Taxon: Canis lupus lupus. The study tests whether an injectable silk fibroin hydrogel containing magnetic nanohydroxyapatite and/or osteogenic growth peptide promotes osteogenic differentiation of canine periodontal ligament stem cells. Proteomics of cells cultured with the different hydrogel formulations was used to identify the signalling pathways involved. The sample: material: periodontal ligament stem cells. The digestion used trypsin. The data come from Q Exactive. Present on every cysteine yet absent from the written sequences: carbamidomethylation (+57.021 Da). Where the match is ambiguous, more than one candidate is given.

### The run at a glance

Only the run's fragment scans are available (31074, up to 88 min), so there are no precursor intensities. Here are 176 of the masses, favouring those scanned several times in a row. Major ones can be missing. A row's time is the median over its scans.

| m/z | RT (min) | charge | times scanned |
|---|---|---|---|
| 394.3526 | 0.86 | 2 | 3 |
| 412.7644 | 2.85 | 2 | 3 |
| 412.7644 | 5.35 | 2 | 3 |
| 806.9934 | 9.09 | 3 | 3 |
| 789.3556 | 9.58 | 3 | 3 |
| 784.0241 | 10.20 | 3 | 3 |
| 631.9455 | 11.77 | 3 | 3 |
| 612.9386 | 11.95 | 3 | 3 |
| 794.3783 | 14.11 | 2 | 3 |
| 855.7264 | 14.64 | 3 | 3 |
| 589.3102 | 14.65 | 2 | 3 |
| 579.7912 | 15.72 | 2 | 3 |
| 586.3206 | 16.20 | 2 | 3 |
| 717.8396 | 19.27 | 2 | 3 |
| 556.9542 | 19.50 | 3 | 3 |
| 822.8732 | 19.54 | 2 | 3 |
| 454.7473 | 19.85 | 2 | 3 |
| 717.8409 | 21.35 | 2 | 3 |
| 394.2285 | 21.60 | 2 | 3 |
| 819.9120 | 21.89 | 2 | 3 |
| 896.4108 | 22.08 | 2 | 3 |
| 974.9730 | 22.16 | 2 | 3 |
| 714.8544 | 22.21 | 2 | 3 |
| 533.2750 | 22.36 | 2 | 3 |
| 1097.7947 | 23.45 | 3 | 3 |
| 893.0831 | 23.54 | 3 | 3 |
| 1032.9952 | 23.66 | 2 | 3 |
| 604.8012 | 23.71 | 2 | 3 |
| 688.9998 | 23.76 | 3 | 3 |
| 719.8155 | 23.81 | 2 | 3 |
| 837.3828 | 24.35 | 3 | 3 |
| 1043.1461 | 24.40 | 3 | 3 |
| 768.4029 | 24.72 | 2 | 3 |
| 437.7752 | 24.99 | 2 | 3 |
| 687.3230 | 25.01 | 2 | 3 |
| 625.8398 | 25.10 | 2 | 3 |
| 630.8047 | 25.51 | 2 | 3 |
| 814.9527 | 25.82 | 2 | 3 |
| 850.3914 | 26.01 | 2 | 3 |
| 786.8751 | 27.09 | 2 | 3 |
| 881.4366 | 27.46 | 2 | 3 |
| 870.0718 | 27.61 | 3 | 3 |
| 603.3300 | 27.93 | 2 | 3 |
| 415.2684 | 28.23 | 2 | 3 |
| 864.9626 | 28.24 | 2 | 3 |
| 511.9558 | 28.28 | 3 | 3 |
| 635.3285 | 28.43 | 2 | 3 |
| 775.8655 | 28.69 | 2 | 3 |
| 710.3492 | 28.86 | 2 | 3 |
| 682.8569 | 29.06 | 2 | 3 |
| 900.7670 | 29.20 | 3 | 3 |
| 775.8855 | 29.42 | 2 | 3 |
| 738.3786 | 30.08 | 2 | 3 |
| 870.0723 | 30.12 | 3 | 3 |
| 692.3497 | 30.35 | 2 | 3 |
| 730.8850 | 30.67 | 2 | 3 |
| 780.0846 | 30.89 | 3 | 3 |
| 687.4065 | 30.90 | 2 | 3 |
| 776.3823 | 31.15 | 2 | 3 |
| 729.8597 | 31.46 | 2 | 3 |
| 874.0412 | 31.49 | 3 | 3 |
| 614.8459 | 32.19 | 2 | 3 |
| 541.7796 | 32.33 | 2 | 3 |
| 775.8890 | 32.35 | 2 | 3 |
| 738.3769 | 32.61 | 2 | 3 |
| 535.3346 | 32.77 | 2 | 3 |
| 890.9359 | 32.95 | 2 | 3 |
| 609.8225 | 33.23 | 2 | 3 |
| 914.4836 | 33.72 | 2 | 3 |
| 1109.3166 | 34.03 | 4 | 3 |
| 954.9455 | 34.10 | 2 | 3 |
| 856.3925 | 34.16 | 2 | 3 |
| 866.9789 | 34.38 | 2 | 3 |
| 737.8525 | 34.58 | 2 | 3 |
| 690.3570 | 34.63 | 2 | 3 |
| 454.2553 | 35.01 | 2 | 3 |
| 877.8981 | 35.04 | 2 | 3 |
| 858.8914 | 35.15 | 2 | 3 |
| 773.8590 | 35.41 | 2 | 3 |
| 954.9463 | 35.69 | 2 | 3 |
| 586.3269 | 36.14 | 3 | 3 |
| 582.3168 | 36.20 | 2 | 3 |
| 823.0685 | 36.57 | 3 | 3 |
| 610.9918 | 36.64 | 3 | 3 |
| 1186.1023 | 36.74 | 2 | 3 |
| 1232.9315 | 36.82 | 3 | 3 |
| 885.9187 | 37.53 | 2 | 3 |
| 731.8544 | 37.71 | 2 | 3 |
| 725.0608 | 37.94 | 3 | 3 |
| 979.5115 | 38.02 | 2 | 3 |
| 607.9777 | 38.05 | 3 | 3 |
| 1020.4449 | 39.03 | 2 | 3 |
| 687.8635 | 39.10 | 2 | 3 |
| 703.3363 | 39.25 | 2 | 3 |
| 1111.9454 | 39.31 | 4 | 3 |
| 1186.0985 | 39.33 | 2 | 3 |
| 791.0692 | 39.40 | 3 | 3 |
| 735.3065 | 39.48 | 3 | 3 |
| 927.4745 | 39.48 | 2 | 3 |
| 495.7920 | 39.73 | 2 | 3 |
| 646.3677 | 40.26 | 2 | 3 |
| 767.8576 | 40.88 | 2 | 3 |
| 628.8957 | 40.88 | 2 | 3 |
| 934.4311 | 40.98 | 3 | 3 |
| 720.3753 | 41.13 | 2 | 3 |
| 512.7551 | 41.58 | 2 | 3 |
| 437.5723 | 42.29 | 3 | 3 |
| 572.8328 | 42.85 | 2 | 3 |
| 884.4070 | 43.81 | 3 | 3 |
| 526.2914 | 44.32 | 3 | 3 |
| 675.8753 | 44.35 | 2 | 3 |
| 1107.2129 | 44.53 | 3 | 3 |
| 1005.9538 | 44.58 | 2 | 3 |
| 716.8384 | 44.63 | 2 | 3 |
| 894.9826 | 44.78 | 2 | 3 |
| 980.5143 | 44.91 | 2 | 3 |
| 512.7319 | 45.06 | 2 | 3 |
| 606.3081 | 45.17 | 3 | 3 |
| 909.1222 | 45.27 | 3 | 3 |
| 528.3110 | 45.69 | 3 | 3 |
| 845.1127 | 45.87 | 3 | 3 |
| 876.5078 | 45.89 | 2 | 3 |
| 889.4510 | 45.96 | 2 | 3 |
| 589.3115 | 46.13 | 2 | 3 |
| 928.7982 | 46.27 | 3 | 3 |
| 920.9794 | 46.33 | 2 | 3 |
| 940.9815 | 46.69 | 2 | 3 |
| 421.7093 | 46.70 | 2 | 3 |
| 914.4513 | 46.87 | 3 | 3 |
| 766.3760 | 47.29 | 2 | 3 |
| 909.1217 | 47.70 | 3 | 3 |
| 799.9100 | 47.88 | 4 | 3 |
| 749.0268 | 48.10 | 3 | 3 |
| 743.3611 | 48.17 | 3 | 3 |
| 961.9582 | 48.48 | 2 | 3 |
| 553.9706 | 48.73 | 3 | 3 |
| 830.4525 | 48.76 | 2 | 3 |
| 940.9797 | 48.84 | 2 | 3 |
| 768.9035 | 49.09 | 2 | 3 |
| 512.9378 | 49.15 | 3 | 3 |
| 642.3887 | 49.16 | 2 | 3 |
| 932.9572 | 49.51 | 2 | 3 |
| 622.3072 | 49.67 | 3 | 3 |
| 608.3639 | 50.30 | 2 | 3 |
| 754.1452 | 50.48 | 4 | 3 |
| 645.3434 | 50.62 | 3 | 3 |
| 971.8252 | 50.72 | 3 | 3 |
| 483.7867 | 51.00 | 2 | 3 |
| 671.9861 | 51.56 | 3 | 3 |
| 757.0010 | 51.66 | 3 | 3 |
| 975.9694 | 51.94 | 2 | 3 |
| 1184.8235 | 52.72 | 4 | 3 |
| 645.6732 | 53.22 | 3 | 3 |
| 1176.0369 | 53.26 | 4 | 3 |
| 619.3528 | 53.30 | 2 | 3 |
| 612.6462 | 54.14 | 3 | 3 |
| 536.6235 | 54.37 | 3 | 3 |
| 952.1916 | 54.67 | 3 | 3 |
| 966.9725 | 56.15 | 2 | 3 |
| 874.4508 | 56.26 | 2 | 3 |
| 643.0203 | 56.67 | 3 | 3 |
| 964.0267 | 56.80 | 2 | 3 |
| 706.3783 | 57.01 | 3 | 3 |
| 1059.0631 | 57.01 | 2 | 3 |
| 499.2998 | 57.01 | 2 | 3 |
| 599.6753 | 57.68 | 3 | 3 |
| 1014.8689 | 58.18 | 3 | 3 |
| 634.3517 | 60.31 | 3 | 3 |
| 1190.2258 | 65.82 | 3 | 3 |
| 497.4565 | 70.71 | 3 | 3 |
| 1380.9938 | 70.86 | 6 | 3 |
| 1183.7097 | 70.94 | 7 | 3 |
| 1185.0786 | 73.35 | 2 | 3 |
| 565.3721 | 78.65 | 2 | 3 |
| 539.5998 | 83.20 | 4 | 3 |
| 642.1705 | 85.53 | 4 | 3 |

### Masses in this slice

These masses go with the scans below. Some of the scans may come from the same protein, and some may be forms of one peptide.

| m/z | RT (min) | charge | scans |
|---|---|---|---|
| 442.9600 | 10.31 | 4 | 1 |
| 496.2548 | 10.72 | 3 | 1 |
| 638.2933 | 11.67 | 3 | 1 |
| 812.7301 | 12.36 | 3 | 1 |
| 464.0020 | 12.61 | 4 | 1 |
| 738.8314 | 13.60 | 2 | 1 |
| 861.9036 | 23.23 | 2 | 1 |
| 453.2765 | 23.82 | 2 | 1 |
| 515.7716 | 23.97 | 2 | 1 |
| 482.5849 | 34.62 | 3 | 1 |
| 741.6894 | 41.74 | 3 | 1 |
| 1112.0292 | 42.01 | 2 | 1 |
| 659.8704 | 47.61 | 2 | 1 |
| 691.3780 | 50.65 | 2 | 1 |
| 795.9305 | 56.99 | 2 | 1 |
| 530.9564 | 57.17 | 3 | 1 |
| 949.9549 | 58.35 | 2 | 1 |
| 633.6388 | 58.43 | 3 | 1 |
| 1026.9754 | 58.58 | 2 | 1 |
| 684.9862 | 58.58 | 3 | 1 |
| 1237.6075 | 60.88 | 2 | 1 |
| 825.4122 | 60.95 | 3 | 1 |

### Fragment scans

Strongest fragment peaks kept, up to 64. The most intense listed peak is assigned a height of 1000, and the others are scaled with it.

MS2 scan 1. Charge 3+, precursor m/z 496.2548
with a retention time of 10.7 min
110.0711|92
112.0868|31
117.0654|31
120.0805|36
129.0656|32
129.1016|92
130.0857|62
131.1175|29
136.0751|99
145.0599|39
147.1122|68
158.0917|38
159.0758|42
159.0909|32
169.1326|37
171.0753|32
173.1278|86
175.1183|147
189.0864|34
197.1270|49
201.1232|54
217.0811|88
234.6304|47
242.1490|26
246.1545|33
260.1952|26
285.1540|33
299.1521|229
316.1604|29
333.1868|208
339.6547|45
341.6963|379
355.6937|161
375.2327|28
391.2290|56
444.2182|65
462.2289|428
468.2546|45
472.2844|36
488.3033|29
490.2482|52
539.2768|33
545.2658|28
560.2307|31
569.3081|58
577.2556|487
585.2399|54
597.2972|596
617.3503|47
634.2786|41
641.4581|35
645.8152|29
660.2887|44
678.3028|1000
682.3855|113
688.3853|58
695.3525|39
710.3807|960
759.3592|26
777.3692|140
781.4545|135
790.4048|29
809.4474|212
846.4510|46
Annotation: 175.1183 (y1 +R); 246.1545 (y2 +A); 333.1868 (y3 +S); 462.2289 (y4 +E); 577.2556 (y5 +D); 678.3028 (y6 +T); 339.6547 (y6(2+)); 777.3692 (y7 +V); 645.8152 (y11(2+)); 695.3525 (y12(2+) +V); 197.1270 (b2 +PV); 468.2546 (b4 +RD); 234.6304 (b4(2+)); 597.2972 (b5 +E); 299.1521 (b5(2+)); 710.3807 (b6 +L); 355.6937 (b6(2+)); 809.4474 (b7 +V); 158.0917 (y1-17); 316.1604 (y3-17); 444.2182 (y4-18); 560.2307 (y5-17); 660.2887 (y6-18); 759.3592 (y7-18); 169.1326 (a2); 682.3855 (a6); 781.4545 (a7); 490.2482 (precursor-18(3+)); 159.0758 (int(SA)); 173.1278 (int(VT-28)); 189.0864 (int(TD-28)); 201.1232 (int(VT)); 217.0811 (int(TD)); 112.0868 (immonium R-17)
Best match: PVRDELVTDESAR, 99%
From: Carnitine O-palmitoyltransferase 2, mitochondrial (CPT2, A0A8C0RCF5)

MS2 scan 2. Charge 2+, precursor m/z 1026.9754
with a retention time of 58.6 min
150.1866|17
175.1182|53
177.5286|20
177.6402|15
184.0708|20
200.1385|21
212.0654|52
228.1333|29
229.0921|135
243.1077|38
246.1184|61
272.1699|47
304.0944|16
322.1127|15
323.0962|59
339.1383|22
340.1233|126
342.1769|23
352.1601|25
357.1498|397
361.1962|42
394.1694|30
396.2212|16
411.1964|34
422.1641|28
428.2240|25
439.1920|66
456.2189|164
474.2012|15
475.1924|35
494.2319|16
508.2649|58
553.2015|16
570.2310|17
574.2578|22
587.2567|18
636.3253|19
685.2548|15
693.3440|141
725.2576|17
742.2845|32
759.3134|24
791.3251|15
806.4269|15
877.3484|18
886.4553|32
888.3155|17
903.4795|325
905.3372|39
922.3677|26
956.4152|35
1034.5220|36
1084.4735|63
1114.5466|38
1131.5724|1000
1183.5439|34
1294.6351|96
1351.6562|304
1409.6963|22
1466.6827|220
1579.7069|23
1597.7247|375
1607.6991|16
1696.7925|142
Annotation: 175.1182 (y1 +R); 361.1962 (y2 +W); 508.2649 (y3 +F); 636.3253 (y4 +Q); 693.3440 (y5 +G); 806.4269 (y6 +I); 903.4795 (y7 +P); 1034.5220 (y8 +M); 1131.5724 (y9 +P); 1294.6351 (y10 +Y); 1351.6562 (y11 +G); 1466.6827 (y12 +D); 1597.7247 (y13 +M); 1696.7925 (y14 +V); 229.0921 (b2 +NN); 357.1498 (b3 +Q); 456.2189 (b4 +V); 587.2567 (b5 +M); 759.3134 (b7 +DG); 922.3677 (b8 +Y); 886.4553 (y7-17); 1114.5466 (y9-17); 1579.7069 (y13-18); 212.0654 (b2-17); 339.1383 (b3-18); 340.1233 (b3-17); 439.1920 (b4-17); 570.2310 (b5-17); 685.2548 (b6-17); 742.2845 (b7-17); 905.3372 (b8-17); 428.2240 (a4); 200.1385 (int(QV-28)); 228.1333 (int(QV)); 243.1077 (int(NQ)); 304.0944 (int(MDG)); 342.1769 (int(NQV)); 396.2212 (int(PIGQ)); 474.2012 (int(QVMD))
Best match: NNQVMDGYPMPIGQFWR, 99%
From: Matrix metalloproteinase-14 (MMP14, A0A8C0NSG8)

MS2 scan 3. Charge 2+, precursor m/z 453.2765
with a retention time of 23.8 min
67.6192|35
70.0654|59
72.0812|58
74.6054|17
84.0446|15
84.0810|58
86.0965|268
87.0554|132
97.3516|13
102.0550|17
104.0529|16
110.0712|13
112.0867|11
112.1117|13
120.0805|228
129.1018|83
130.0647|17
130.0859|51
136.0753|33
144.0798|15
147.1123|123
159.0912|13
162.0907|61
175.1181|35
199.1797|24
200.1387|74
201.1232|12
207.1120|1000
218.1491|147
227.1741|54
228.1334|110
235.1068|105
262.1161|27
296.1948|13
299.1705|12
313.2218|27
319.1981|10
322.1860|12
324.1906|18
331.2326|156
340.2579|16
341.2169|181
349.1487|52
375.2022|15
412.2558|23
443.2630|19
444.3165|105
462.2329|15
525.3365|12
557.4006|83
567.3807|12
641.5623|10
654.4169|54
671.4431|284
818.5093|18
Annotation: 147.1123 (y1 +K); 218.1491 (y2 +A); 331.2326 (y3 +L); 444.3165 (y4 +I); 557.4006 (y5 +L); 671.4431 (y6 +N); 818.5093 (y7 +F); 235.1068 (b2 +SF); 349.1487 (b3 +N); 462.2329 (b4 +L); 129.1018 (y1-18); 130.0859 (y1-17); 200.1387 (y2-18); 201.1232 (y2-17); 313.2218 (y3-18); 654.4169 (y6-17); 207.1120 (a2); 199.1797 (int(LI-28)); 227.1741 (int(LI)); 228.1334 (int(NL)); 262.1161 (int(FN)); 340.2579 (int(LIL)); 341.2169 (int(NLI)); 375.2022 (int(FNL)); 84.0810 (immonium K-17); 86.0965 (immonium L/I); 87.0554 (immonium N); 120.0805 (immonium F)
Best match: SFNLILAK, 99%
From: Carnitine O-palmitoyltransferase 2, mitochondrial (CPT2, A0A8C0RCF5)

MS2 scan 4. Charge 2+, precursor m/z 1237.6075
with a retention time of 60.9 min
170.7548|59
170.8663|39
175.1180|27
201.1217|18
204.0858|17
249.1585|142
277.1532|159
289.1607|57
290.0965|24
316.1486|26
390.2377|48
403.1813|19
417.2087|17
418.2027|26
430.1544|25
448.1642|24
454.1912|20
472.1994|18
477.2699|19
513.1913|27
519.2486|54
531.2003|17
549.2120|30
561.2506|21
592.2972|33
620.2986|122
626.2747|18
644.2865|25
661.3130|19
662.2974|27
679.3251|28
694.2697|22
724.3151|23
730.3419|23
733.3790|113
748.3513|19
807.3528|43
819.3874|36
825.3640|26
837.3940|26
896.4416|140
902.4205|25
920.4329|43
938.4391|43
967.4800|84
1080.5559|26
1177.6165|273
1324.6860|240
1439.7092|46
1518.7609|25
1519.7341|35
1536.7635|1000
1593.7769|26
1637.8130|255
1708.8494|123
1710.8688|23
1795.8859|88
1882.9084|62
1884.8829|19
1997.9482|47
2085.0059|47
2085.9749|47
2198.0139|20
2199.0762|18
Annotation: 175.1180 (y1 +R); 289.1607 (y2 +N); 418.2027 (y3 +E); 519.2486 (y4 +T); 620.2986 (y5 +T); 733.3790 (y6 +L); 896.4416 (y7 +Y); 967.4800 (y8 +A); 1080.5559 (y9 +L); 1177.6165 (y10 +P); 1324.6860 (y11 +F); 1439.7092 (y12 +D); 1536.7635 (y13 +P); 1637.8130 (y14 +T); 1708.8494 (y15 +A); 1795.8859 (y16 +S); 1882.9084 (y17 +S); 1997.9482 (y18 +D); 277.1532 (b2 +YI); 390.2377 (b3 +L); 477.2699 (b4 +S); 592.2972 (b5 +D); 679.3251 (b6 +S); 837.3940 (b8 +SA); 938.4391 (b9 +T); 1518.7609 (y13-18); 1519.7341 (y13-17); 661.3130 (b6-18); 748.3513 (b7-18); 819.3874 (b8-18); 920.4329 (b9-18); 249.1585 (a2); 201.1217 (int(LS)); 290.0965 (int(SDS)); 316.1486 (int(LSD)); 403.1813 (int(LSDS))
Best match: YILSDSSATPDFPLAYLTTENR, 99%
From: Carnitine O-palmitoyltransferase 2, mitochondrial (CPT2, A0A8C0RCF5)

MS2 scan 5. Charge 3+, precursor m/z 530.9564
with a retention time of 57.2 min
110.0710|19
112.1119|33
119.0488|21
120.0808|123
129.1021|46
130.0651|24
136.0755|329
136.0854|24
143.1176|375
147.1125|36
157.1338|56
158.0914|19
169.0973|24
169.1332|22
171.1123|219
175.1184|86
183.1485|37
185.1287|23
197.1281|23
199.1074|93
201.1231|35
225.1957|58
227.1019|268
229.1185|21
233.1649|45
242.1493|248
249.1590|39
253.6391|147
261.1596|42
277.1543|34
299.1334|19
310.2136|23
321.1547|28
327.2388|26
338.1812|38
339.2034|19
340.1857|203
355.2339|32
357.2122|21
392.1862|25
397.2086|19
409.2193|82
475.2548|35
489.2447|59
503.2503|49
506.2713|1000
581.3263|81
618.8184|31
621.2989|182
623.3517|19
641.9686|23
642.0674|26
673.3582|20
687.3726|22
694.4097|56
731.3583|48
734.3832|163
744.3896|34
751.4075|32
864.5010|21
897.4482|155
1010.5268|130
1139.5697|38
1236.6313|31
Annotation: 175.1184 (y1 +R); 338.1812 (y2 +Y); 409.2193 (y3 +A); 506.2713 (y4 +P); 253.6391 (y4(2+)); 621.2989 (y5 +D); 734.3832 (y6 +L); 897.4482 (y7 +Y); 1010.5268 (y8 +L); 1139.5697 (y9 +E); 1236.6313 (y10 +P); 618.8184 (y10(2+)); 171.1123 (b2 +GI); 242.1493 (b3 +A); 355.2339 (b4 +L); 581.3263 (b6 +PE); 694.4097 (b7 +L); 158.0914 (y1-17); 321.1547 (y2-17); 392.1862 (y3-17); 489.2447 (y4-17); 143.1176 (a2); 327.2388 (a4); 157.1338 (int(IA-28)); 169.0973 (int(PA)); 185.1287 (int(IA)); 199.1074 (int(PE-28)); 201.1231 (int(LD-28)); 227.1019 (int(PE)); 229.1185 (int(LD)); 249.1590 (int(LY-28)); 277.1543 (int(LY)); 340.1857 (int(LPE)); 397.2086 (int(LDPA)); 503.2503 (int(PELY)); 731.3583 (int(PELYLD)); 136.0755 (immonium Y)
Best match: GIALPELYLDPAYR, 99%
From: Carnitine O-palmitoyltransferase 2, mitochondrial (CPT2, A0A8C0RCF5)

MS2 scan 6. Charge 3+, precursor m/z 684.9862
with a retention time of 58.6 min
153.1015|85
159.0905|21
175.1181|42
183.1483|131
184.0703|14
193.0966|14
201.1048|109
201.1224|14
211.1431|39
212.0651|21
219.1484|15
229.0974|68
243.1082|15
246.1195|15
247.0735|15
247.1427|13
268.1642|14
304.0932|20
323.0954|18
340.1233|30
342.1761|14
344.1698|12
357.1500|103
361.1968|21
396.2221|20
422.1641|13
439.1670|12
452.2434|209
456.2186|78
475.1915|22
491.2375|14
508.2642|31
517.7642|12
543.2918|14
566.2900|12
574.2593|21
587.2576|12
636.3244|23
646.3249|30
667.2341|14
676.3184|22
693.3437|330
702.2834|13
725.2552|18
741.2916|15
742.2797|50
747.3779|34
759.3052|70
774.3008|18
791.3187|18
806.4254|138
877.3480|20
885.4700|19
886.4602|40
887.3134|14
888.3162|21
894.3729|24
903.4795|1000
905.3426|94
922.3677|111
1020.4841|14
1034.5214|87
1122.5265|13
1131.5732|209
Same neutral mass as scan 2, at another charge and at about the same time. Recurring here: scan 2's y2, y3, y4, y5, y6, y7, y8 and y9.
Annotation: 175.1181 (y1 +R); 361.1968 (y2 +W); 508.2642 (y3 +F); 636.3244 (y4 +Q); 693.3437 (y5 +G); 806.4254 (y6 +I); 903.4795 (y7 +P); 452.2434 (y7(2+)); 1034.5214 (y8 +M); 517.7642 (y8(2+)); 1131.5732 (y9 +P); 566.2900 (y9(2+)); 357.1500 (b3 +NNQ); 456.2186 (b4 +V); 587.2576 (b5 +M); 702.2834 (b6 +D); 759.3052 (b7 +G); 922.3677 (b8 +Y); 344.1698 (y2-17); 491.2375 (y3-17); 246.1195 (y3-17(2+)); 676.3184 (y5-17); 886.4602 (y7-17); 212.0651 (b2-17); 340.1233 (b3-17); 741.2916 (b7-18); 742.2797 (b7-17); 905.3426 (b8-17); 894.3729 (a8); 183.1483 (int(PI-28)); 201.1048 (int(PM-28)); 211.1431 (int(PI)); 229.0974 (int(PM)); 243.1082 (int(NQ)); 247.0735 (int(MD)); 268.1642 (int(PIG)); 304.0932 (int(MDG)); 342.1761 (int(NQV)); 396.2221 (int(PIGQ)); 543.2918 (int(PIGQF)); 159.0905 (immonium W)
Best match: NNQVMDGYPMPIGQFWR, 99%
From: Matrix metalloproteinase-14 (MMP14, A0A8C0NSG8)

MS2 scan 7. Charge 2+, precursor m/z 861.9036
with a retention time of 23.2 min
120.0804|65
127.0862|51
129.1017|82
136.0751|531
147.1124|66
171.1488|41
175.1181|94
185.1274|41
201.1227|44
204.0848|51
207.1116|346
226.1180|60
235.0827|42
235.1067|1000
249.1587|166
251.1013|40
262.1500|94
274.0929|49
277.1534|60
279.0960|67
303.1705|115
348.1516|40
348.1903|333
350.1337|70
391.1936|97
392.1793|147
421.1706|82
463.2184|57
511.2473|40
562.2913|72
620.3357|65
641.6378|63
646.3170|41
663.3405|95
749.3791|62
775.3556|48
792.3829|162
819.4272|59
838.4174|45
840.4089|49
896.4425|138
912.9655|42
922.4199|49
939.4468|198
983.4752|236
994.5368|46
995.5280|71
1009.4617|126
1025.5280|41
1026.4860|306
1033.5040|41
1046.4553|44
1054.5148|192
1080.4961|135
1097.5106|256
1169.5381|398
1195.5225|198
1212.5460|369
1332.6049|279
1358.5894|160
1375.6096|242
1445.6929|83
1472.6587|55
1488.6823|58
Annotation: 175.1181 (y1 +R); 262.1500 (y2 +S); 391.1936 (y3 +E); 562.2913 (y4 +K[Carbamyl]); 663.3405 (y5 +T); 792.3829 (y6 +E); 939.4468 (y7 +F); 1026.4860 (y8 +S); 1097.5106 (y9 +A); 1212.5460 (y10 +D); 1375.6096 (y11 +Y); 1488.6823 (y12 +L); 235.1067 (b2 +YA); 348.1903 (b3 +L); 511.2473 (b4 +Y); 1332.6049 (b11); 646.3170 (y5-17); 775.3556 (y6-17); 922.4199 (y7-17); 1009.4617 (y8-17); 1080.4961 (y9-17); 1195.5225 (y10-17); 1358.5894 (y11-17); 207.1116 (a2); 185.1274 (int(AL)); 249.1587 (int(LY-28)); 251.1013 (int(YD-28)); 277.1534 (int(LY)); 279.0960 (int(YD)); 350.1337 (int(YDA)); 392.1793 (int(LYD)); 421.1706 (int(DASF)); 463.2184 (int(ALYD)); 120.0804 (immonium F); 136.0751 (immonium Y)
Best match: YALYDASFETK[Carbamyl]ESR, 90%
From: Destrin, actin depolymerizing factor (A0A8C0QII0)

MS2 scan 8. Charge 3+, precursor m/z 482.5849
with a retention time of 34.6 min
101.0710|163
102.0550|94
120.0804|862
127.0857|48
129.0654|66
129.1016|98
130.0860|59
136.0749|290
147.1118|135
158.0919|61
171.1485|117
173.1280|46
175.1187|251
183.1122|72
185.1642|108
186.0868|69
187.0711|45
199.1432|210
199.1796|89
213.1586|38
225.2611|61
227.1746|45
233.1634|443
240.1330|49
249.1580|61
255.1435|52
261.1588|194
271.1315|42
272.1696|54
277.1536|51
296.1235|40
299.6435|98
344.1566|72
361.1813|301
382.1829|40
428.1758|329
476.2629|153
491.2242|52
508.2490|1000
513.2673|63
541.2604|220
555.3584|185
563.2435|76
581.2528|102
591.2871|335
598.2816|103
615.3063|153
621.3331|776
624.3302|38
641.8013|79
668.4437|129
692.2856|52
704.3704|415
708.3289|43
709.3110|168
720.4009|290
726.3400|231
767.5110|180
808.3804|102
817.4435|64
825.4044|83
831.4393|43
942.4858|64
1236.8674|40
Annotation: 175.1187 (y1 +R); 361.1813 (y3 +GE); 508.2490 (y4 +F); 621.3331 (y5 +L); 720.4009 (y6 +V); 428.1758 (b4); 541.2604 (b5 +L); 598.2816 (b6 +G); 726.3400 (b7 +Q); 825.4044 (b8 +V); 158.0919 (y1-17); 344.1566 (y3-17); 491.2242 (y4-17); 831.4393 (y7-17); 296.1235 (b3-18); 581.2528 (b6-17); 708.3289 (b7-18); 709.3110 (b7-17); 808.3804 (b8-17); 513.2673 (a5); 185.1642 (int(VL-28)); 186.0868 (int(GQ)); 187.0711 (int(GE)); 213.1586 (int(VL)); 233.1634 (int(LF-28)); 261.1588 (int(LF)); 101.0710 (immonium Q); 102.0550 (immonium E); 120.0804 (immonium F)
Best match: PSENLGQVLFGER, 99%
From: Transmembrane 9 superfamily member (TM9SF2, A0A8C0MI90)

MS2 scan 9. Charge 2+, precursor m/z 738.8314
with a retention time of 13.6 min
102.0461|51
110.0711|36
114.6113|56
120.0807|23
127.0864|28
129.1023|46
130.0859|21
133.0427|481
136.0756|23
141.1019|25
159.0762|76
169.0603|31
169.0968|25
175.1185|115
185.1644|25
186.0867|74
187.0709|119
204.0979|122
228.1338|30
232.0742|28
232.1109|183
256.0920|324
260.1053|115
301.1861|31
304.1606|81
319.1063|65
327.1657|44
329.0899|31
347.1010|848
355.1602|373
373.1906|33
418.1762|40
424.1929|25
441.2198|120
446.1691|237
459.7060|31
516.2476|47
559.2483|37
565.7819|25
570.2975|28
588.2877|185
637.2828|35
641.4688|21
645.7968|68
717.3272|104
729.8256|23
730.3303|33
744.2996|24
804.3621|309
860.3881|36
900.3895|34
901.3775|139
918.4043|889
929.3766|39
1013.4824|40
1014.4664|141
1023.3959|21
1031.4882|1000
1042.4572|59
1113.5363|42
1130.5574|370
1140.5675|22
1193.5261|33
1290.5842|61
Annotation: 175.1185 (y1 +R); 304.1606 (y2 +E); 441.2198 (y3 +H); 588.2877 (y4 +F); 717.3272 (y5 +E); 804.3621 (y6 +S); 918.4043 (y7 +N); 459.7060 (y7(2+)); 1031.4882 (y8 +I); 516.2476 (y8(2+)); 1130.5574 (y9 +V); 565.7819 (y9(2+)); 1290.5842 (y10 +C); 645.7968 (y10(2+)); 187.0709 (b2 +DA); 347.1010 (b3 +C); 446.1691 (b4 +V); 559.2483 (b5 +I); 424.1929 (y3-17); 900.3895 (y7-18); 901.3775 (y7-17); 1013.4824 (y8-18); 1014.4664 (y8-17); 1113.5363 (y9-17); 637.2828 (y10-17(2+)); 169.0603 (b2-18); 329.0899 (b3-18); 159.0762 (a2); 319.1063 (a3); 418.1762 (a4); 729.8256 (precursor-18(2+)); 228.1338 (int(IN)); 232.0742 (int(AC)); 232.1109 (int(CV-28)); 260.1053 (int(CV)); 373.1906 (int(CVI)); 110.0711 (immonium H); 120.0807 (immonium F); 133.0427 (immonium C(cam)); 730.3303 (precursor-18(2+) iso1)
Best match: DACVINSEFHER, 99%
From: Transmembrane 9 superfamily member (TM9SF2, A0A8C0MI90)

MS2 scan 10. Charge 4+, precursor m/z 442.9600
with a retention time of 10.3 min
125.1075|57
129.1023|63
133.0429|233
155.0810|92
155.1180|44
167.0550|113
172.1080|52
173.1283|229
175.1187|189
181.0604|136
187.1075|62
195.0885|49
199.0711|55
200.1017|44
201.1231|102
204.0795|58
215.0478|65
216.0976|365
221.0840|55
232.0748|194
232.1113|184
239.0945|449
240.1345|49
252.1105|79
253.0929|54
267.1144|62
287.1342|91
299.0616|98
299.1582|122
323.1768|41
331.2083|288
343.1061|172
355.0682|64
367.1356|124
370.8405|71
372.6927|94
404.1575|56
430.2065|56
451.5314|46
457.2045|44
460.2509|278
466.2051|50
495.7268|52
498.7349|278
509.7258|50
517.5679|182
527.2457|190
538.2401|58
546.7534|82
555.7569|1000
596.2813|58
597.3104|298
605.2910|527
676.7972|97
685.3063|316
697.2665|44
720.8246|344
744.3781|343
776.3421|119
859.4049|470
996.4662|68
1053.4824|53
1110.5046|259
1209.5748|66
Annotation: 175.1187 (y1 +R); 331.2083 (y3 +GV); 460.2509 (y4 +E); 597.3104 (y5 +H); 299.1582 (y5(2+)); 744.3781 (y6 +F); 372.6927 (y6(2+)); 859.4049 (y7 +D); 430.2065 (y7(2+)); 996.4662 (y8 +H); 498.7349 (y8(2+)); 1053.4824 (y9 +G); 527.2457 (y9(2+)); 1110.5046 (y10 +G); 555.7569 (y10(2+)); 370.8405 (y10(3+)); 1209.5748 (y11 +V); 605.2910 (y11(2+)); 685.3063 (y12(2+) +C); 457.2045 (y12(3+)); 720.8246 (y13(2+) +A); 201.1231 (b2 +LS); 546.7534 (y10-18(2+)); 596.2813 (y11-18(2+)); 676.7972 (y12-17(2+)); 776.3421 (y14-17(2+)); 173.1283 (a2); 172.1080 (int(QA-28)); 195.0885 (int(GH)); 200.1017 (int(QA)); 204.0795 (int(AC-28)); 216.0976 (int(SQ)); 232.0748 (int(AC)); 252.1105 (int(GGH)); 253.0929 (int(HD)); 287.1342 (int(SQA)); 367.1356 (int(GGHD)); 133.0429 (immonium C(cam))
Best match: LSQACVGGHDFHEGVR, 99%
From: 3-hydroxyisobutyryl-CoA hydrolase (HIBCH, A0A8C0SIA0)

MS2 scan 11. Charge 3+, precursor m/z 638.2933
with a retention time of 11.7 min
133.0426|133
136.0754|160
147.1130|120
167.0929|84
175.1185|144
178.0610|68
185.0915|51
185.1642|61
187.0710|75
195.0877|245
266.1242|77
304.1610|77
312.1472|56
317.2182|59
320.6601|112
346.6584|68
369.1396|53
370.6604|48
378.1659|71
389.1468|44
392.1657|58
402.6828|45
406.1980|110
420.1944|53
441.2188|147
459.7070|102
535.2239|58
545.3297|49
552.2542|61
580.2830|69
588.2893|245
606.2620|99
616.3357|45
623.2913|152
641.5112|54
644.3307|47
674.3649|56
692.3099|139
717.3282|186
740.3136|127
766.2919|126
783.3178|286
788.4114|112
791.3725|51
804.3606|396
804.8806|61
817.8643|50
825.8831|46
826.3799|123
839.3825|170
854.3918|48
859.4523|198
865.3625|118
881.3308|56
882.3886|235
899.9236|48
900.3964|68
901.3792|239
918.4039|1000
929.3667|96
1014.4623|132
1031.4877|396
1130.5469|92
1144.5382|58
Compared with scan 9, the neutral mass is about 436.21 Da heavier. Shared peaks include scan 9's y3, y4, y5, y6, y7, y7(2+), y8 and y9. Moved by the same mass: scan 9's b2 to 623.2913 (b6 here), b3 to 783.3178 (b7 here), b4 to 882.3886 (b8 here).
Annotation: 175.1185 (y1 +R); 304.1610 (y2 +E); 441.2188 (y3 +H); 588.2893 (y4 +F); 717.3282 (y5 +E); 804.3606 (y6 +S); 402.6828 (y6(2+)); 918.4039 (y7 +N); 459.7070 (y7(2+)); 1031.4877 (y8 +I); 1130.5469 (y9 +V); 195.0877 (b2 +GH); 266.1242 (b3 +A); 552.2542 (b5 +K[Carbamyl]D); 623.2913 (b6 +A); 312.1472 (b6(2+)); 783.3178 (b7 +C); 392.1657 (b7(2+)); 882.3886 (b8 +V); 900.3964 (y7-18); 901.3792 (y7-17); 1014.4623 (y8-17); 420.1944 (b4-17); 535.2239 (b5-17); 606.2620 (b6-17); 766.2919 (b7-17); 865.3625 (b8-17); 167.0929 (a2); 854.3918 (a8); 187.0710 (int(DA)); 133.0426 (immonium C(cam))
Best match: GHAK[Carbamyl]DACVINSEFHER, 90%
From: Transmembrane 9 superfamily member (TM9SF2, A0A8C0MI90)

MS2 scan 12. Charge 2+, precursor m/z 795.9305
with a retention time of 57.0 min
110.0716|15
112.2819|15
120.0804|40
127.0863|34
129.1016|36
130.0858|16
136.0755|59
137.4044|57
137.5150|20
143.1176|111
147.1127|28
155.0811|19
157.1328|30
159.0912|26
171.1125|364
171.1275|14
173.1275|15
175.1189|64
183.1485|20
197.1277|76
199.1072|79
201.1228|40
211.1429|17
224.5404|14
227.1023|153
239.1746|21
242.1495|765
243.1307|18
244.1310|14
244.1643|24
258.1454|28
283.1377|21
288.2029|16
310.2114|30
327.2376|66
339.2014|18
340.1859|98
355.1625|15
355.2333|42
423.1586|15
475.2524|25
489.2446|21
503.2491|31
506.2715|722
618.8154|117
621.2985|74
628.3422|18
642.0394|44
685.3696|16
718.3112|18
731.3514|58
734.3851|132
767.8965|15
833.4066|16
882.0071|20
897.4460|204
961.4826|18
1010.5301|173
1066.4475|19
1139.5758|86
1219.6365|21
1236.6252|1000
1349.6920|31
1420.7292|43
Same neutral mass as scan 5, at another charge and at about the same time. Shared peaks include scan 5's y4, y5, y6, y7, y8, y9, y10 and y10(2+).
Annotation: 175.1189 (y1 +R); 506.2715 (y4 +PAY); 621.2985 (y5 +D); 734.3851 (y6 +L); 897.4460 (y7 +Y); 1010.5301 (y8 +L); 1139.5758 (y9 +E); 1236.6252 (y10 +P); 618.8154 (y10(2+)); 171.1125 (b2 +GI); 242.1495 (b3 +A); 355.2333 (b4 +L); 489.2446 (y4-17); 143.1176 (a2); 327.2376 (a4); 183.1485 (int(LP-28)); 199.1072 (int(PE-28)); 211.1429 (int(LP)); 227.1023 (int(PE)); 340.1859 (int(LPE)); 503.2491 (int(PELY)); 136.0755 (immonium Y)
Best match: GIALPELYLDPAYR, 99%
From: Carnitine O-palmitoyltransferase 2, mitochondrial (CPT2, A0A8C0RCF5)

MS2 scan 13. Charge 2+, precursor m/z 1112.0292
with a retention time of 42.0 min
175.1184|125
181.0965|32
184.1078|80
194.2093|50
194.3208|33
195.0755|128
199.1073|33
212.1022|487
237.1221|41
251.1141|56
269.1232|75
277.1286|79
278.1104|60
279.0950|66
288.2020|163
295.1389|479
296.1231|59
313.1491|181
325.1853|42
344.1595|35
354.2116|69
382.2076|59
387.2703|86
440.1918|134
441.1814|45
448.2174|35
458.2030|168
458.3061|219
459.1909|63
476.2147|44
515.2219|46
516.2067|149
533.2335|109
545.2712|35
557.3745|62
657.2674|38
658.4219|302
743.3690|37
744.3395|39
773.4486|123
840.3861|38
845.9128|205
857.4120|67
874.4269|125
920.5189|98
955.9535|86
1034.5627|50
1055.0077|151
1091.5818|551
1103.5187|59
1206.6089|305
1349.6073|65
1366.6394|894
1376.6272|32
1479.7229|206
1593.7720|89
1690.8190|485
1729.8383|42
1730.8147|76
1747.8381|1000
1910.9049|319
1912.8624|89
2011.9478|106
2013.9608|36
Annotation: 175.1184 (y1 +R); 288.2020 (y2 +L); 387.2703 (y3 +V); 458.3061 (y4 +A); 557.3745 (y5 +V); 658.4219 (y6 +T); 773.4486 (y7 +D); 920.5189 (y8 +F); 1034.5627 (y9 +N); 1091.5818 (y10 +G); 1206.6089 (y11 +D); 1366.6394 (y12 +C); 1479.7229 (y13 +I); 1593.7720 (y14 +N); 1690.8190 (y15 +P); 845.9128 (y15(2+)); 1747.8381 (y16 +G); 874.4269 (y16(2+)); 1910.9049 (y17 +Y); 955.9535 (y17(2+)); 2011.9478 (y18 +T); 1055.0077 (y19(2+) +P); 212.1022 (b2 +NP); 313.1491 (b3 +T); 476.2147 (b4 +Y); 533.2335 (b5 +G); 857.4120 (b8 +PNI); 1349.6073 (y12-17); 1729.8383 (y16-18); 1730.8147 (y16-17); 195.0755 (b2-17); 295.1389 (b3-18); 296.1231 (b3-17); 458.2030 (b4-18); 459.1909 (b4-17); 515.2219 (b5-18); 516.2067 (b5-17); 840.3861 (b8-17); 184.1078 (a2); 448.2174 (a4); 1103.5187 (precursor-17(2+)); 181.0965 (int(PT-18)); 199.1073 (int(PT)); 269.1232 (int(GPN)); 325.1853 (int(PNI)); 382.2076 (int(GPNI)); 657.2674 (int(PNICDG))
Best match: NPTYGPNICDGNFDTVAVLR, 99%
From: Matrix metalloproteinase-14 (MMP14, A0A8C0NSG8)

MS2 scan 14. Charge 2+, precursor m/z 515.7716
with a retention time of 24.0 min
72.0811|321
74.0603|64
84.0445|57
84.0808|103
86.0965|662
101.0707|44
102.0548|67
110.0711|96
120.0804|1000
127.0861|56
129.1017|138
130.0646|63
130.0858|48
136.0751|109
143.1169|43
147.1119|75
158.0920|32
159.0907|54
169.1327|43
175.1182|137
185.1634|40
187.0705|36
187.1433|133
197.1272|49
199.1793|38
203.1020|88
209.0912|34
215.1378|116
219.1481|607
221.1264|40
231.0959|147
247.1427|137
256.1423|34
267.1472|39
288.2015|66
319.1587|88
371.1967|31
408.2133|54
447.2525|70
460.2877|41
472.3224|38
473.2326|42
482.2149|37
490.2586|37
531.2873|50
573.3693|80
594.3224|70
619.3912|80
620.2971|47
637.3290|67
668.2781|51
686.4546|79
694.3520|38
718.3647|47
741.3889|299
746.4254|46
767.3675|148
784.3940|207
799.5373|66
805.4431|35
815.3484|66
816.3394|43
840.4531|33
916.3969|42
Annotation: 147.1119 (y1 +K); 319.1587 (y3 +GD); 490.2586 (y4 +K[Carbamyl]); 637.3290 (y5 +F); 784.3940 (y6 +F); 247.1427 (b2 +FV); 129.1017 (y1-18); 130.0858 (y1-17); 473.2326 (y4-17); 620.2971 (y5-17); 767.3675 (y6-17); 219.1481 (a2); 72.0811 (immonium V); 84.0808 (immonium K-17); 120.0804 (immonium F)
Best match: FVFFK[Carbamyl]GDK, 90%
From: Matrix metalloproteinase-14 (MMP14, A0A8C0NSG8)

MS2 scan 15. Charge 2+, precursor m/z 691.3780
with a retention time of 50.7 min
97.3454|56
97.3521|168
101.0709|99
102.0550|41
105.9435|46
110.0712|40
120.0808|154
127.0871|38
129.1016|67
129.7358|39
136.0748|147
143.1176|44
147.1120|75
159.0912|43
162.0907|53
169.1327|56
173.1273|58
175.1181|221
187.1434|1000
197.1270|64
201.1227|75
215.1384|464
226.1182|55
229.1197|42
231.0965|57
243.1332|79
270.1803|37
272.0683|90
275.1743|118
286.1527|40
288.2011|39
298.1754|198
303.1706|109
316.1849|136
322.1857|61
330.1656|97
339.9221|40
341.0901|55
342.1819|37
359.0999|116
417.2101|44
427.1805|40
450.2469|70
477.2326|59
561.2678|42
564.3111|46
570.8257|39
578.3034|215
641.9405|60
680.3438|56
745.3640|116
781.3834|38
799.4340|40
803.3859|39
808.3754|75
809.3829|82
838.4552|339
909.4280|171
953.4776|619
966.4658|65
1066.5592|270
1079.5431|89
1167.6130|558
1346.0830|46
Annotation: 175.1181 (y1 +R); 450.2469 (y3 +FQ); 578.3034 (y4 +Q); 838.4552 (y6 +FI); 953.4776 (y7 +D); 1066.5592 (y8 +I); 1167.6130 (y9 +T); 215.1384 (b2 +TL); 316.1849 (b3 +T); 286.1527 (y2-17); 197.1270 (b2-18); 298.1754 (b3-18); 187.1434 (a2); 201.1227 (int(ID-28)); 229.1197 (int(ID)); 330.1656 (int(TID)); 477.2326 (int(TIDF)); 101.0709 (immonium Q); 120.0808 (immonium F)
Best match: TLTIDFIQFQR, 99%
From: Carnitine O-palmitoyltransferase 2, mitochondrial (CPT2, A0A8C0RCF5)

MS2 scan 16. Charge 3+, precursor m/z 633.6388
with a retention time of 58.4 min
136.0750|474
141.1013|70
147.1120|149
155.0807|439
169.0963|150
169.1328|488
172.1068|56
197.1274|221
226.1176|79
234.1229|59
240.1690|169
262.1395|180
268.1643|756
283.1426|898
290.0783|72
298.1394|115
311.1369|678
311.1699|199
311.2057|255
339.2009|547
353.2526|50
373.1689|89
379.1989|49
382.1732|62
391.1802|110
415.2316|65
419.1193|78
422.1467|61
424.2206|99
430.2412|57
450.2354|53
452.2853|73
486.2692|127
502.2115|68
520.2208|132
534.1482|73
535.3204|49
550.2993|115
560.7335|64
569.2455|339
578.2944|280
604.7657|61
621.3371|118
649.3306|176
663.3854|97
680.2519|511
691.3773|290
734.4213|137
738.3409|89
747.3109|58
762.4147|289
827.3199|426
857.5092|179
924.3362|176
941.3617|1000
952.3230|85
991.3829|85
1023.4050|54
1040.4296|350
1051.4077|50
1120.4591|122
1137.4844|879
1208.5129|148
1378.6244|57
Annotation: 147.1120 (y1 +K); 262.1395 (y2 +D); 391.1802 (y3 +E); 520.2208 (y4 +E); 680.2519 (y5 +C); 827.3199 (y6 +F); 941.3617 (y7 +N); 1040.4296 (y8 +V); 1137.4844 (y9 +P); 569.2455 (y9(2+)); 1208.5129 (y10 +A); 604.7657 (y10(2+)); 1378.6244 (y12 +GL); 738.3409 (y13(2+) +P); 311.1369 (b2 +FY); 424.2206 (b3 +L); 578.2944 (b5 +PG); 691.3773 (b6 +L); 762.4147 (b7 +A); 373.1689 (y3-18); 502.2115 (y4-18); 924.3362 (y7-17); 1023.4050 (y8-17); 1120.4591 (y9-17); 560.7335 (y9-17(2+)); 283.1426 (a2); 550.2993 (a5); 663.3854 (a6); 734.4213 (a7); 141.1013 (int(AP-28)); 155.0807 (int(PG)); 169.0963 (int(AP)); 169.1328 (int(PV-28)); 197.1274 (int(PV)); 268.1643 (int(LPG)); 290.0783 (int(CE)); 311.1699 (int(PVN)); 339.2009 (int(PGLA)); 419.1193 (int(CEE)); 422.1467 (int(NFC)); 534.1482 (int(CEED)); 535.3204 (int(PGLAPV)); 747.3109 (int(PVNFCE)); 136.0750 (immonium Y)
Best match: FYLPGLAPVNFCEEDK, 99%
From: Transmembrane 9 superfamily member (TM9SF2, A0A8C0MI90)

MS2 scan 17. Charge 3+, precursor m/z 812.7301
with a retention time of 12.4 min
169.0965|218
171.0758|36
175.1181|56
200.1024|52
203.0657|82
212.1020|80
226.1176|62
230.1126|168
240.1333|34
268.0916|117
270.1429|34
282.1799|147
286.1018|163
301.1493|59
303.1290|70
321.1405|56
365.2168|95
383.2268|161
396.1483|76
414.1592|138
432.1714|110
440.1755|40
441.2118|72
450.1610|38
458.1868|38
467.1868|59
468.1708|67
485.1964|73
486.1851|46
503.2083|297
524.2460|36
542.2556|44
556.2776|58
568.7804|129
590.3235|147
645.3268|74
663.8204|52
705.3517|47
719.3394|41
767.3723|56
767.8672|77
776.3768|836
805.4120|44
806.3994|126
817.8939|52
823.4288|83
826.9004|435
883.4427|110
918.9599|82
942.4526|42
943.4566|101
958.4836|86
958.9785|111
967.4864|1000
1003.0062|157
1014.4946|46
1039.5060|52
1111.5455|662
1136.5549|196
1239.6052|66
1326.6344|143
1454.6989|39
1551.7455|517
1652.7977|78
Annotation: 175.1181 (y1 +R); 590.3235 (y6); 705.3517 (y7 +D); 806.3994 (y8 +T); 943.4566 (y9 +H); 1014.4946 (y10 +A); 1111.5455 (y11 +P); 556.2776 (y11(2+)); 1239.6052 (y12 +Q); 1326.6344 (y13 +S); 663.8204 (y13(2+)); 1454.6989 (y14 +Q); 1551.7455 (y15 +P); 776.3768 (y15(2+)); 1652.7977 (y16 +T); 826.9004 (y16(2+)); 883.4427 (y17(2+) +I); 918.9599 (y18(2+) +A); 967.4864 (y19(2+) +P); 1003.0062 (y20(2+) +A); 203.0657 (b2 +DS); 432.1714 (b4 +TQ); 503.2083 (b5 +A); 719.3394 (y14-17(2+)); 767.8672 (y15-17(2+)); 817.8939 (y16-18(2+)); 958.4836 (y19-18(2+)); 958.9785 (y19-17(2+)); 286.1018 (b3-18); 414.1592 (b4-18); 485.1964 (b5-18); 486.1851 (b5-17); 169.0965 (int(AP)); 200.1024 (int(QA)); 212.1020 (int(TQ-18)); 226.1176 (int(PQ)); 230.1126 (int(TQ)); 240.1333 (int(APA)); 282.1799 (int(PAI)); 301.1493 (int(TQA)); 383.2268 (int(PAIT))
Best match: DSTQAPAITPQSQPAHTDSSAAVR, 99%
From: Carnitine O-palmitoyltransferase 2, mitochondrial (CPT2, A0A8C0RCF5)

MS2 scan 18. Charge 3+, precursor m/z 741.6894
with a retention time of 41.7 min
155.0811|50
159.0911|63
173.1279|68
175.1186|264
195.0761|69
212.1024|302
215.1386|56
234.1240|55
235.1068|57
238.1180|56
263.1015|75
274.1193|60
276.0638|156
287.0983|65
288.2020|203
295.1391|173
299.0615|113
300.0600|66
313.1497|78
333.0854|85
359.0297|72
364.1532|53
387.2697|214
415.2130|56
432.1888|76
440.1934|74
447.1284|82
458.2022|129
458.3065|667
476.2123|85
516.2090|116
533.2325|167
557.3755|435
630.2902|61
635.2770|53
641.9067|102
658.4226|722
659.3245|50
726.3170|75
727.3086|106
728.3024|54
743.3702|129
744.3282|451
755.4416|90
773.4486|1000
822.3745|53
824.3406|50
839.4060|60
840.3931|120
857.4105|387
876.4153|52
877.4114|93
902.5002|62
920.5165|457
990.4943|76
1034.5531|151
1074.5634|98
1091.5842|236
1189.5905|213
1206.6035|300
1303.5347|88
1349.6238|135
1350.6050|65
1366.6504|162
The same neutral mass as scan 13, in a different charge state and at about the same time. The peaks in common include scan 13's y4, y5, y6, y7, y8, y9, y10 and y11.
Annotation: 175.1186 (y1 +R); 288.2020 (y2 +L); 387.2697 (y3 +V); 458.3065 (y4 +A); 557.3755 (y5 +V); 658.4226 (y6 +T); 773.4486 (y7 +D); 920.5165 (y8 +F); 1034.5531 (y9 +N); 1091.5842 (y10 +G); 1206.6035 (y11 +D); 212.1024 (b2 +NP); 313.1497 (b3 +T); 476.2123 (b4 +Y); 533.2325 (b5 +G); 630.2902 (b6 +P); 744.3282 (b7 +N); 857.4105 (b8 +I); 1303.5347 (b12); 755.4416 (y7-18); 902.5002 (y8-18); 1074.5634 (y10-17); 1189.5905 (y11-17); 195.0761 (b2-17); 295.1391 (b3-18); 458.2022 (b4-18); 516.2090 (b5-17); 726.3170 (b7-18); 727.3086 (b7-17); 839.4060 (b8-18); 840.3931 (b8-17); 155.0811 (int(GP)); 235.1068 (int(FD-28)); 263.1015 (int(FD)); 274.1193 (int(IC)); 276.0638 (int(CD)); 287.0983 (int(DGN)); 333.0854 (int(CDG)); 432.1888 (int(YGPN)); 447.1284 (int(CDGN))
Best match: NPTYGPNICDGNFDTVAVLR, 98%
From: Matrix metalloproteinase-14 (MMP14, A0A8C0NSG8)

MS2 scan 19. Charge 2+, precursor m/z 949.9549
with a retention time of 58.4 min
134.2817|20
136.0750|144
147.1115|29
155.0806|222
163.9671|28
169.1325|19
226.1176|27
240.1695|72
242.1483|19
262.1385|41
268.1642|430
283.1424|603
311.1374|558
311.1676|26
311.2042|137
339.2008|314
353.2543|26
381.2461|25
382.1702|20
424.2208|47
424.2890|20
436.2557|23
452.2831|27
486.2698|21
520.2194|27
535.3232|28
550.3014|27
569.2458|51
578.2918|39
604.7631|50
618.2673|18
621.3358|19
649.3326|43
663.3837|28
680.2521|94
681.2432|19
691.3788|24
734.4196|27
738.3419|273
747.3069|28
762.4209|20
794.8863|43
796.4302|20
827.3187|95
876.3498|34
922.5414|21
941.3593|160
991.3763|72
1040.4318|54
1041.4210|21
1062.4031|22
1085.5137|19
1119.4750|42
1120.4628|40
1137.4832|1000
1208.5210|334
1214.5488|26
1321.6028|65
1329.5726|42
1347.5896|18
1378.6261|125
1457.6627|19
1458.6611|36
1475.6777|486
The same neutral mass as scan 16, at another charge and at about the same time. The peaks in common include that scan's y7, y8, y9, y9(2+), y10, y10(2+), y12 and y13(2+).
Annotation: 147.1115 (y1 +K); 262.1385 (y2 +D); 520.2194 (y4 +EE); 680.2521 (y5 +C); 827.3187 (y6 +F); 941.3593 (y7 +N); 1040.4318 (y8 +V); 1137.4832 (y9 +P); 569.2458 (y9(2+)); 1208.5210 (y10 +A); 604.7631 (y10(2+)); 1321.6028 (y11 +L); 1378.6261 (y12 +G); 1475.6777 (y13 +P); 738.3419 (y13(2+)); 794.8863 (y14(2+) +L); 311.1374 (b2 +FY); 424.2208 (b3 +L); 578.2918 (b5 +PG); 691.3788 (b6 +L); 762.4209 (b7 +A); 1119.4750 (y9-18); 1120.4628 (y9-17); 1457.6627 (y13-18); 1458.6611 (y13-17); 283.1424 (a2); 550.3014 (a5); 663.3837 (a6); 734.4196 (a7); 155.0806 (int(PG)); 242.1483 (int(GLA)); 268.1642 (int(LPG)); 311.1676 (int(PVN)); 339.2008 (int(PGLA)); 381.2461 (int(LPGL)); 436.2557 (int(PGLAP)); 535.3232 (int(PGLAPV)); 618.2673 (int(PVNFC)); 747.3069 (int(PVNFCE)); 136.0750 (immonium Y)
Best match: FYLPGLAPVNFCEEDK, 99%
From: Transmembrane 9 superfamily member (TM9SF2, A0A8C0MI90)

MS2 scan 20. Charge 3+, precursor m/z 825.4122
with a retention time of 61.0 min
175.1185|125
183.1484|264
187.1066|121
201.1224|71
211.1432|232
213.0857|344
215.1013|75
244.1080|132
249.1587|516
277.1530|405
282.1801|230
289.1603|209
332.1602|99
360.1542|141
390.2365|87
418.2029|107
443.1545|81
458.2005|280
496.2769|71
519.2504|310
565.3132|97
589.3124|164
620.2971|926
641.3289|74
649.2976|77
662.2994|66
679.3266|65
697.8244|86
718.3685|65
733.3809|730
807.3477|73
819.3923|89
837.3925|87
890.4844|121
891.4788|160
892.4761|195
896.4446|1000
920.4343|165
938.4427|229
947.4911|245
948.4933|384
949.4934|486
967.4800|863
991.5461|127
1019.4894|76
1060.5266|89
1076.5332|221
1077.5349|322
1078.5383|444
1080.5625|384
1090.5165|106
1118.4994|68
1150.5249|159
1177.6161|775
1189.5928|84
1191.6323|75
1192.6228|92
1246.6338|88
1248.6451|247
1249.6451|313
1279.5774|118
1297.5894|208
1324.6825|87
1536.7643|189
The same neutral mass as scan 4, in a different charge state and at about the same time. The peaks in common include that scan's y5, y6, y7, y8, y9, y10, y11 and y13.
Annotation: 175.1185 (y1 +R); 289.1603 (y2 +N); 418.2029 (y3 +E); 519.2504 (y4 +T); 620.2971 (y5 +T); 733.3809 (y6 +L); 896.4446 (y7 +Y); 967.4800 (y8 +A); 1080.5625 (y9 +L); 1177.6161 (y10 +P); 589.3124 (y10(2+)); 1324.6825 (y11 +F); 1536.7643 (y13 +PD); 277.1530 (b2 +YI); 390.2365 (b3 +L); 679.3266 (b6 +SDS); 837.3925 (b8 +SA); 938.4427 (b9 +T); 1150.5249 (b11 +PD); 1297.5894 (b12 +F); 1090.5165 (y20-18(2+)); 920.4343 (b9-18); 1279.5774 (b12-18); 249.1587 (a2); 183.1484 (int(PL-28)); 201.1224 (int(LS)); 211.1432 (int(PL)); 213.0857 (int(PD)); 282.1801 (int(PLA)); 360.1542 (int(PDF)); 641.3289 (int(PDFPLA))
Best match: YILSDSSATPDFPLAYLTTENR, 99%
From: Carnitine O-palmitoyltransferase 2, mitochondrial (CPT2, A0A8C0RCF5)
Apparently also in the isolation window: DVWGIEGPIDAAFTR, charge 2, m/z 823.91; its peaks: 215.1013 (b2); 458.2005 (b4); 947.4911 (y9); 1076.5332 (y10); 1246.6338 (y12)

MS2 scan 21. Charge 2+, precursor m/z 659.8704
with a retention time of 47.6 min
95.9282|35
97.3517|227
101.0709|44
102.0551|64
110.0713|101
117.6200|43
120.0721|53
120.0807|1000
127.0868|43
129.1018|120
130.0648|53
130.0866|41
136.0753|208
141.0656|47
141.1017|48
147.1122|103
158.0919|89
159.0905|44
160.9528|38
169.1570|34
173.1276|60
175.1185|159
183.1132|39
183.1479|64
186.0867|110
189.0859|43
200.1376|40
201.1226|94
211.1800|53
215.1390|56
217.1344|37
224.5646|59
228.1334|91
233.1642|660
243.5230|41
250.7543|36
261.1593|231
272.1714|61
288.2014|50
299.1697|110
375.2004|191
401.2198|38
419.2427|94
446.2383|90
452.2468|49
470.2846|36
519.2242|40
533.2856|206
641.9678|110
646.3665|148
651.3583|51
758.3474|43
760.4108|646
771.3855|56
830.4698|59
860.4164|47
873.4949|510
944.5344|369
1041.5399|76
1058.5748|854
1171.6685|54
Annotation: 175.1185 (y1 +R); 288.2014 (y2 +I); 419.2427 (y3 +M); 533.2856 (y4 +N); 646.3665 (y5 +L); 760.4108 (y6 +N); 873.4949 (y7 +L); 944.5344 (y8 +A); 1058.5748 (y9 +N); 1171.6685 (y10 +L); 261.1593 (b2 +FL); 375.2004 (b3 +N); 446.2383 (b4 +A); 158.0919 (y1-17); 1041.5399 (y9-17); 233.1642 (a2); 651.3583 (precursor-17(2+)); 186.0867 (int(NA)); 200.1376 (int(LN-28)); 228.1334 (int(LN)); 299.1697 (int(LNA)); 120.0807 (immonium F)
Best match: FLNALNLNMIR, 99%
From: 3-hydroxyisobutyryl-CoA hydrolase (HIBCH, A0A8C0SIA0)

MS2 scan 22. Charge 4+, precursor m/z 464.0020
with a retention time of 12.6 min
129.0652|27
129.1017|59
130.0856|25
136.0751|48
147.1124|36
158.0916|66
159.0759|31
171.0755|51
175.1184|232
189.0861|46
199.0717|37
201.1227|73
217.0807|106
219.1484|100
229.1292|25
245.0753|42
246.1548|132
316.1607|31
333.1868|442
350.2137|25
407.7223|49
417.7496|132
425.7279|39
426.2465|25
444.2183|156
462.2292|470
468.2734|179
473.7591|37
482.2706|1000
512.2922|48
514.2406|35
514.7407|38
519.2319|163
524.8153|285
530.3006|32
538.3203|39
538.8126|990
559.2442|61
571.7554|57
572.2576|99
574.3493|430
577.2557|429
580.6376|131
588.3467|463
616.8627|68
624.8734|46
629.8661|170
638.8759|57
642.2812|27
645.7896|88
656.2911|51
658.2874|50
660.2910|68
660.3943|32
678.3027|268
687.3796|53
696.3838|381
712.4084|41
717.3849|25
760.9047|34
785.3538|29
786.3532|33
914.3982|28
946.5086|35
Relative to scan 1, this peptide measures about 366.24 Da heavier. Recurring here: scan 1's y1, y2, y3, y4, y5 and y6. Moved by the same mass, divided by the ion's charge: scan 1's b4(2+) to 417.7496 (b7(2+) here), b5(2+) to 482.2706 (b8(2+) here), b6(2+) to 538.8126 (b9(2+) here).
Annotation: 175.1184 (y1 +R); 246.1548 (y2 +A); 333.1868 (y3 +S); 462.2292 (y4 +E); 577.2557 (y5 +D); 678.3027 (y6 +T); 580.6376 (y15(3+)); 417.7496 (b7(2+)); 482.2706 (b8(2+) +E); 538.8126 (b9(2+) +L); 588.3467 (b10(2+) +V); 638.8759 (b11(2+) +T); 426.2465 (b11(3+)); 696.3838 (b12(2+) +D); 760.9047 (b13(2+) +E); 158.0916 (y1-17); 229.1292 (y2-17); 316.1607 (y3-17); 444.2183 (y4-18); 559.2442 (y5-18); 660.2910 (y6-18); 350.2137 (b3-17); 946.5086 (b8-17); 473.7591 (b8-17(2+)); 530.3006 (b9-17(2+)); 629.8661 (b11-18(2+)); 687.3796 (b12-18(2+)); 159.0759 (int(SA)); 189.0861 (int(TD-28)); 199.0717 (int(TD-18)); 201.1227 (int(VT)); 217.0807 (int(TD)); 245.0753 (int(DE))
Best match: LPRPVRDELVTDESAR, 99%
From: Carnitine O-palmitoyltransferase 2, mitochondrial (CPT2, A0A8C0RCF5)

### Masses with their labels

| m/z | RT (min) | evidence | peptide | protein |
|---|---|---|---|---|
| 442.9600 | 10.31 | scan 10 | LSQACVGGHDFHEGVR | HIBCH |
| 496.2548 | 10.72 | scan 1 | PVRDELVTDESAR | CPT2 |
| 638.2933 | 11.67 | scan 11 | GHAK[Carbamyl]DACVINSEFHER | TM9SF2 |
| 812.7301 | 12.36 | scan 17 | DSTQAPAITPQSQPAHTDSSAAVR | CPT2 |
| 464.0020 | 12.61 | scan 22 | LPRPVRDELVTDESAR | CPT2 |
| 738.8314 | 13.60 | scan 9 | DACVINSEFHER | TM9SF2 |
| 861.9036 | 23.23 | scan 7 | YALYDASFETK[Carbamyl]ESR | Destrin, actin depolymerizing factor (A0A8C0QII0) |
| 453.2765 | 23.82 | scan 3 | SFNLILAK | CPT2 |
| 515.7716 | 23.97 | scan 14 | FVFFK[Carbamyl]GDK | MMP14 |
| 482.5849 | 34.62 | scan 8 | PSENLGQVLFGER | TM9SF2 |
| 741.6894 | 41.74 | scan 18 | NPTYGPNICDGNFDTVAVLR | MMP14 |
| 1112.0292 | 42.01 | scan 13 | NPTYGPNICDGNFDTVAVLR | MMP14 |
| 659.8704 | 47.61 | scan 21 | FLNALNLNMIR | HIBCH |
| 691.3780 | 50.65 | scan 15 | TLTIDFIQFQR | CPT2 |
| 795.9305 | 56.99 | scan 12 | GIALPELYLDPAYR | CPT2 |
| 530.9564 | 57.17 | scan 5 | GIALPELYLDPAYR | CPT2 |
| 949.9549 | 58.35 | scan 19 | FYLPGLAPVNFCEEDK | TM9SF2 |
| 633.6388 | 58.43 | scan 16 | FYLPGLAPVNFCEEDK | TM9SF2 |
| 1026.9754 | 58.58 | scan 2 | NNQVMDGYPMPIGQFWR | MMP14 |
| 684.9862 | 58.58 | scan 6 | NNQVMDGYPMPIGQFWR | MMP14 |
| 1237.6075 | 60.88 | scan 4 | YILSDSSATPDFPLAYLTTENR | CPT2 |
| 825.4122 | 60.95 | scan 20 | YILSDSSATPDFPLAYLTTENR | CPT2 |

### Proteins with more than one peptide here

- Scans 1, 3, 4, 5, 12, 15, 17, 20 and 22: 7 peptides of Carnitine O-palmitoyltransferase 2, mitochondrial (CPT2, A0A8C0RCF5). These scans cover residues 227-242, 276-297, 356-363, 391-414, 441-451 and 568-581 of its 659 residues.
- Scans 2, 6, 13, 14 and 18: 3 peptides of Matrix metalloproteinase-14 (MMP14, A0A8C0NSG8). These scans cover residues 310-329, 345-361 and 378-385 of its 582 residues.
- Scans 8, 9, 11, 16 and 19: 4 peptides of Transmembrane 9 superfamily member (TM9SF2, A0A8C0MI90). These scans cover residues 35-50, 91-103 and 187-202 of its 662 residues.
- Scans 10 and 21: 2 peptides of 3-hydroxyisobutyryl-CoA hydrolase (HIBCH, A0A8C0SIA0). These scans cover residues 52-62 and 358-373 of its 412 residues.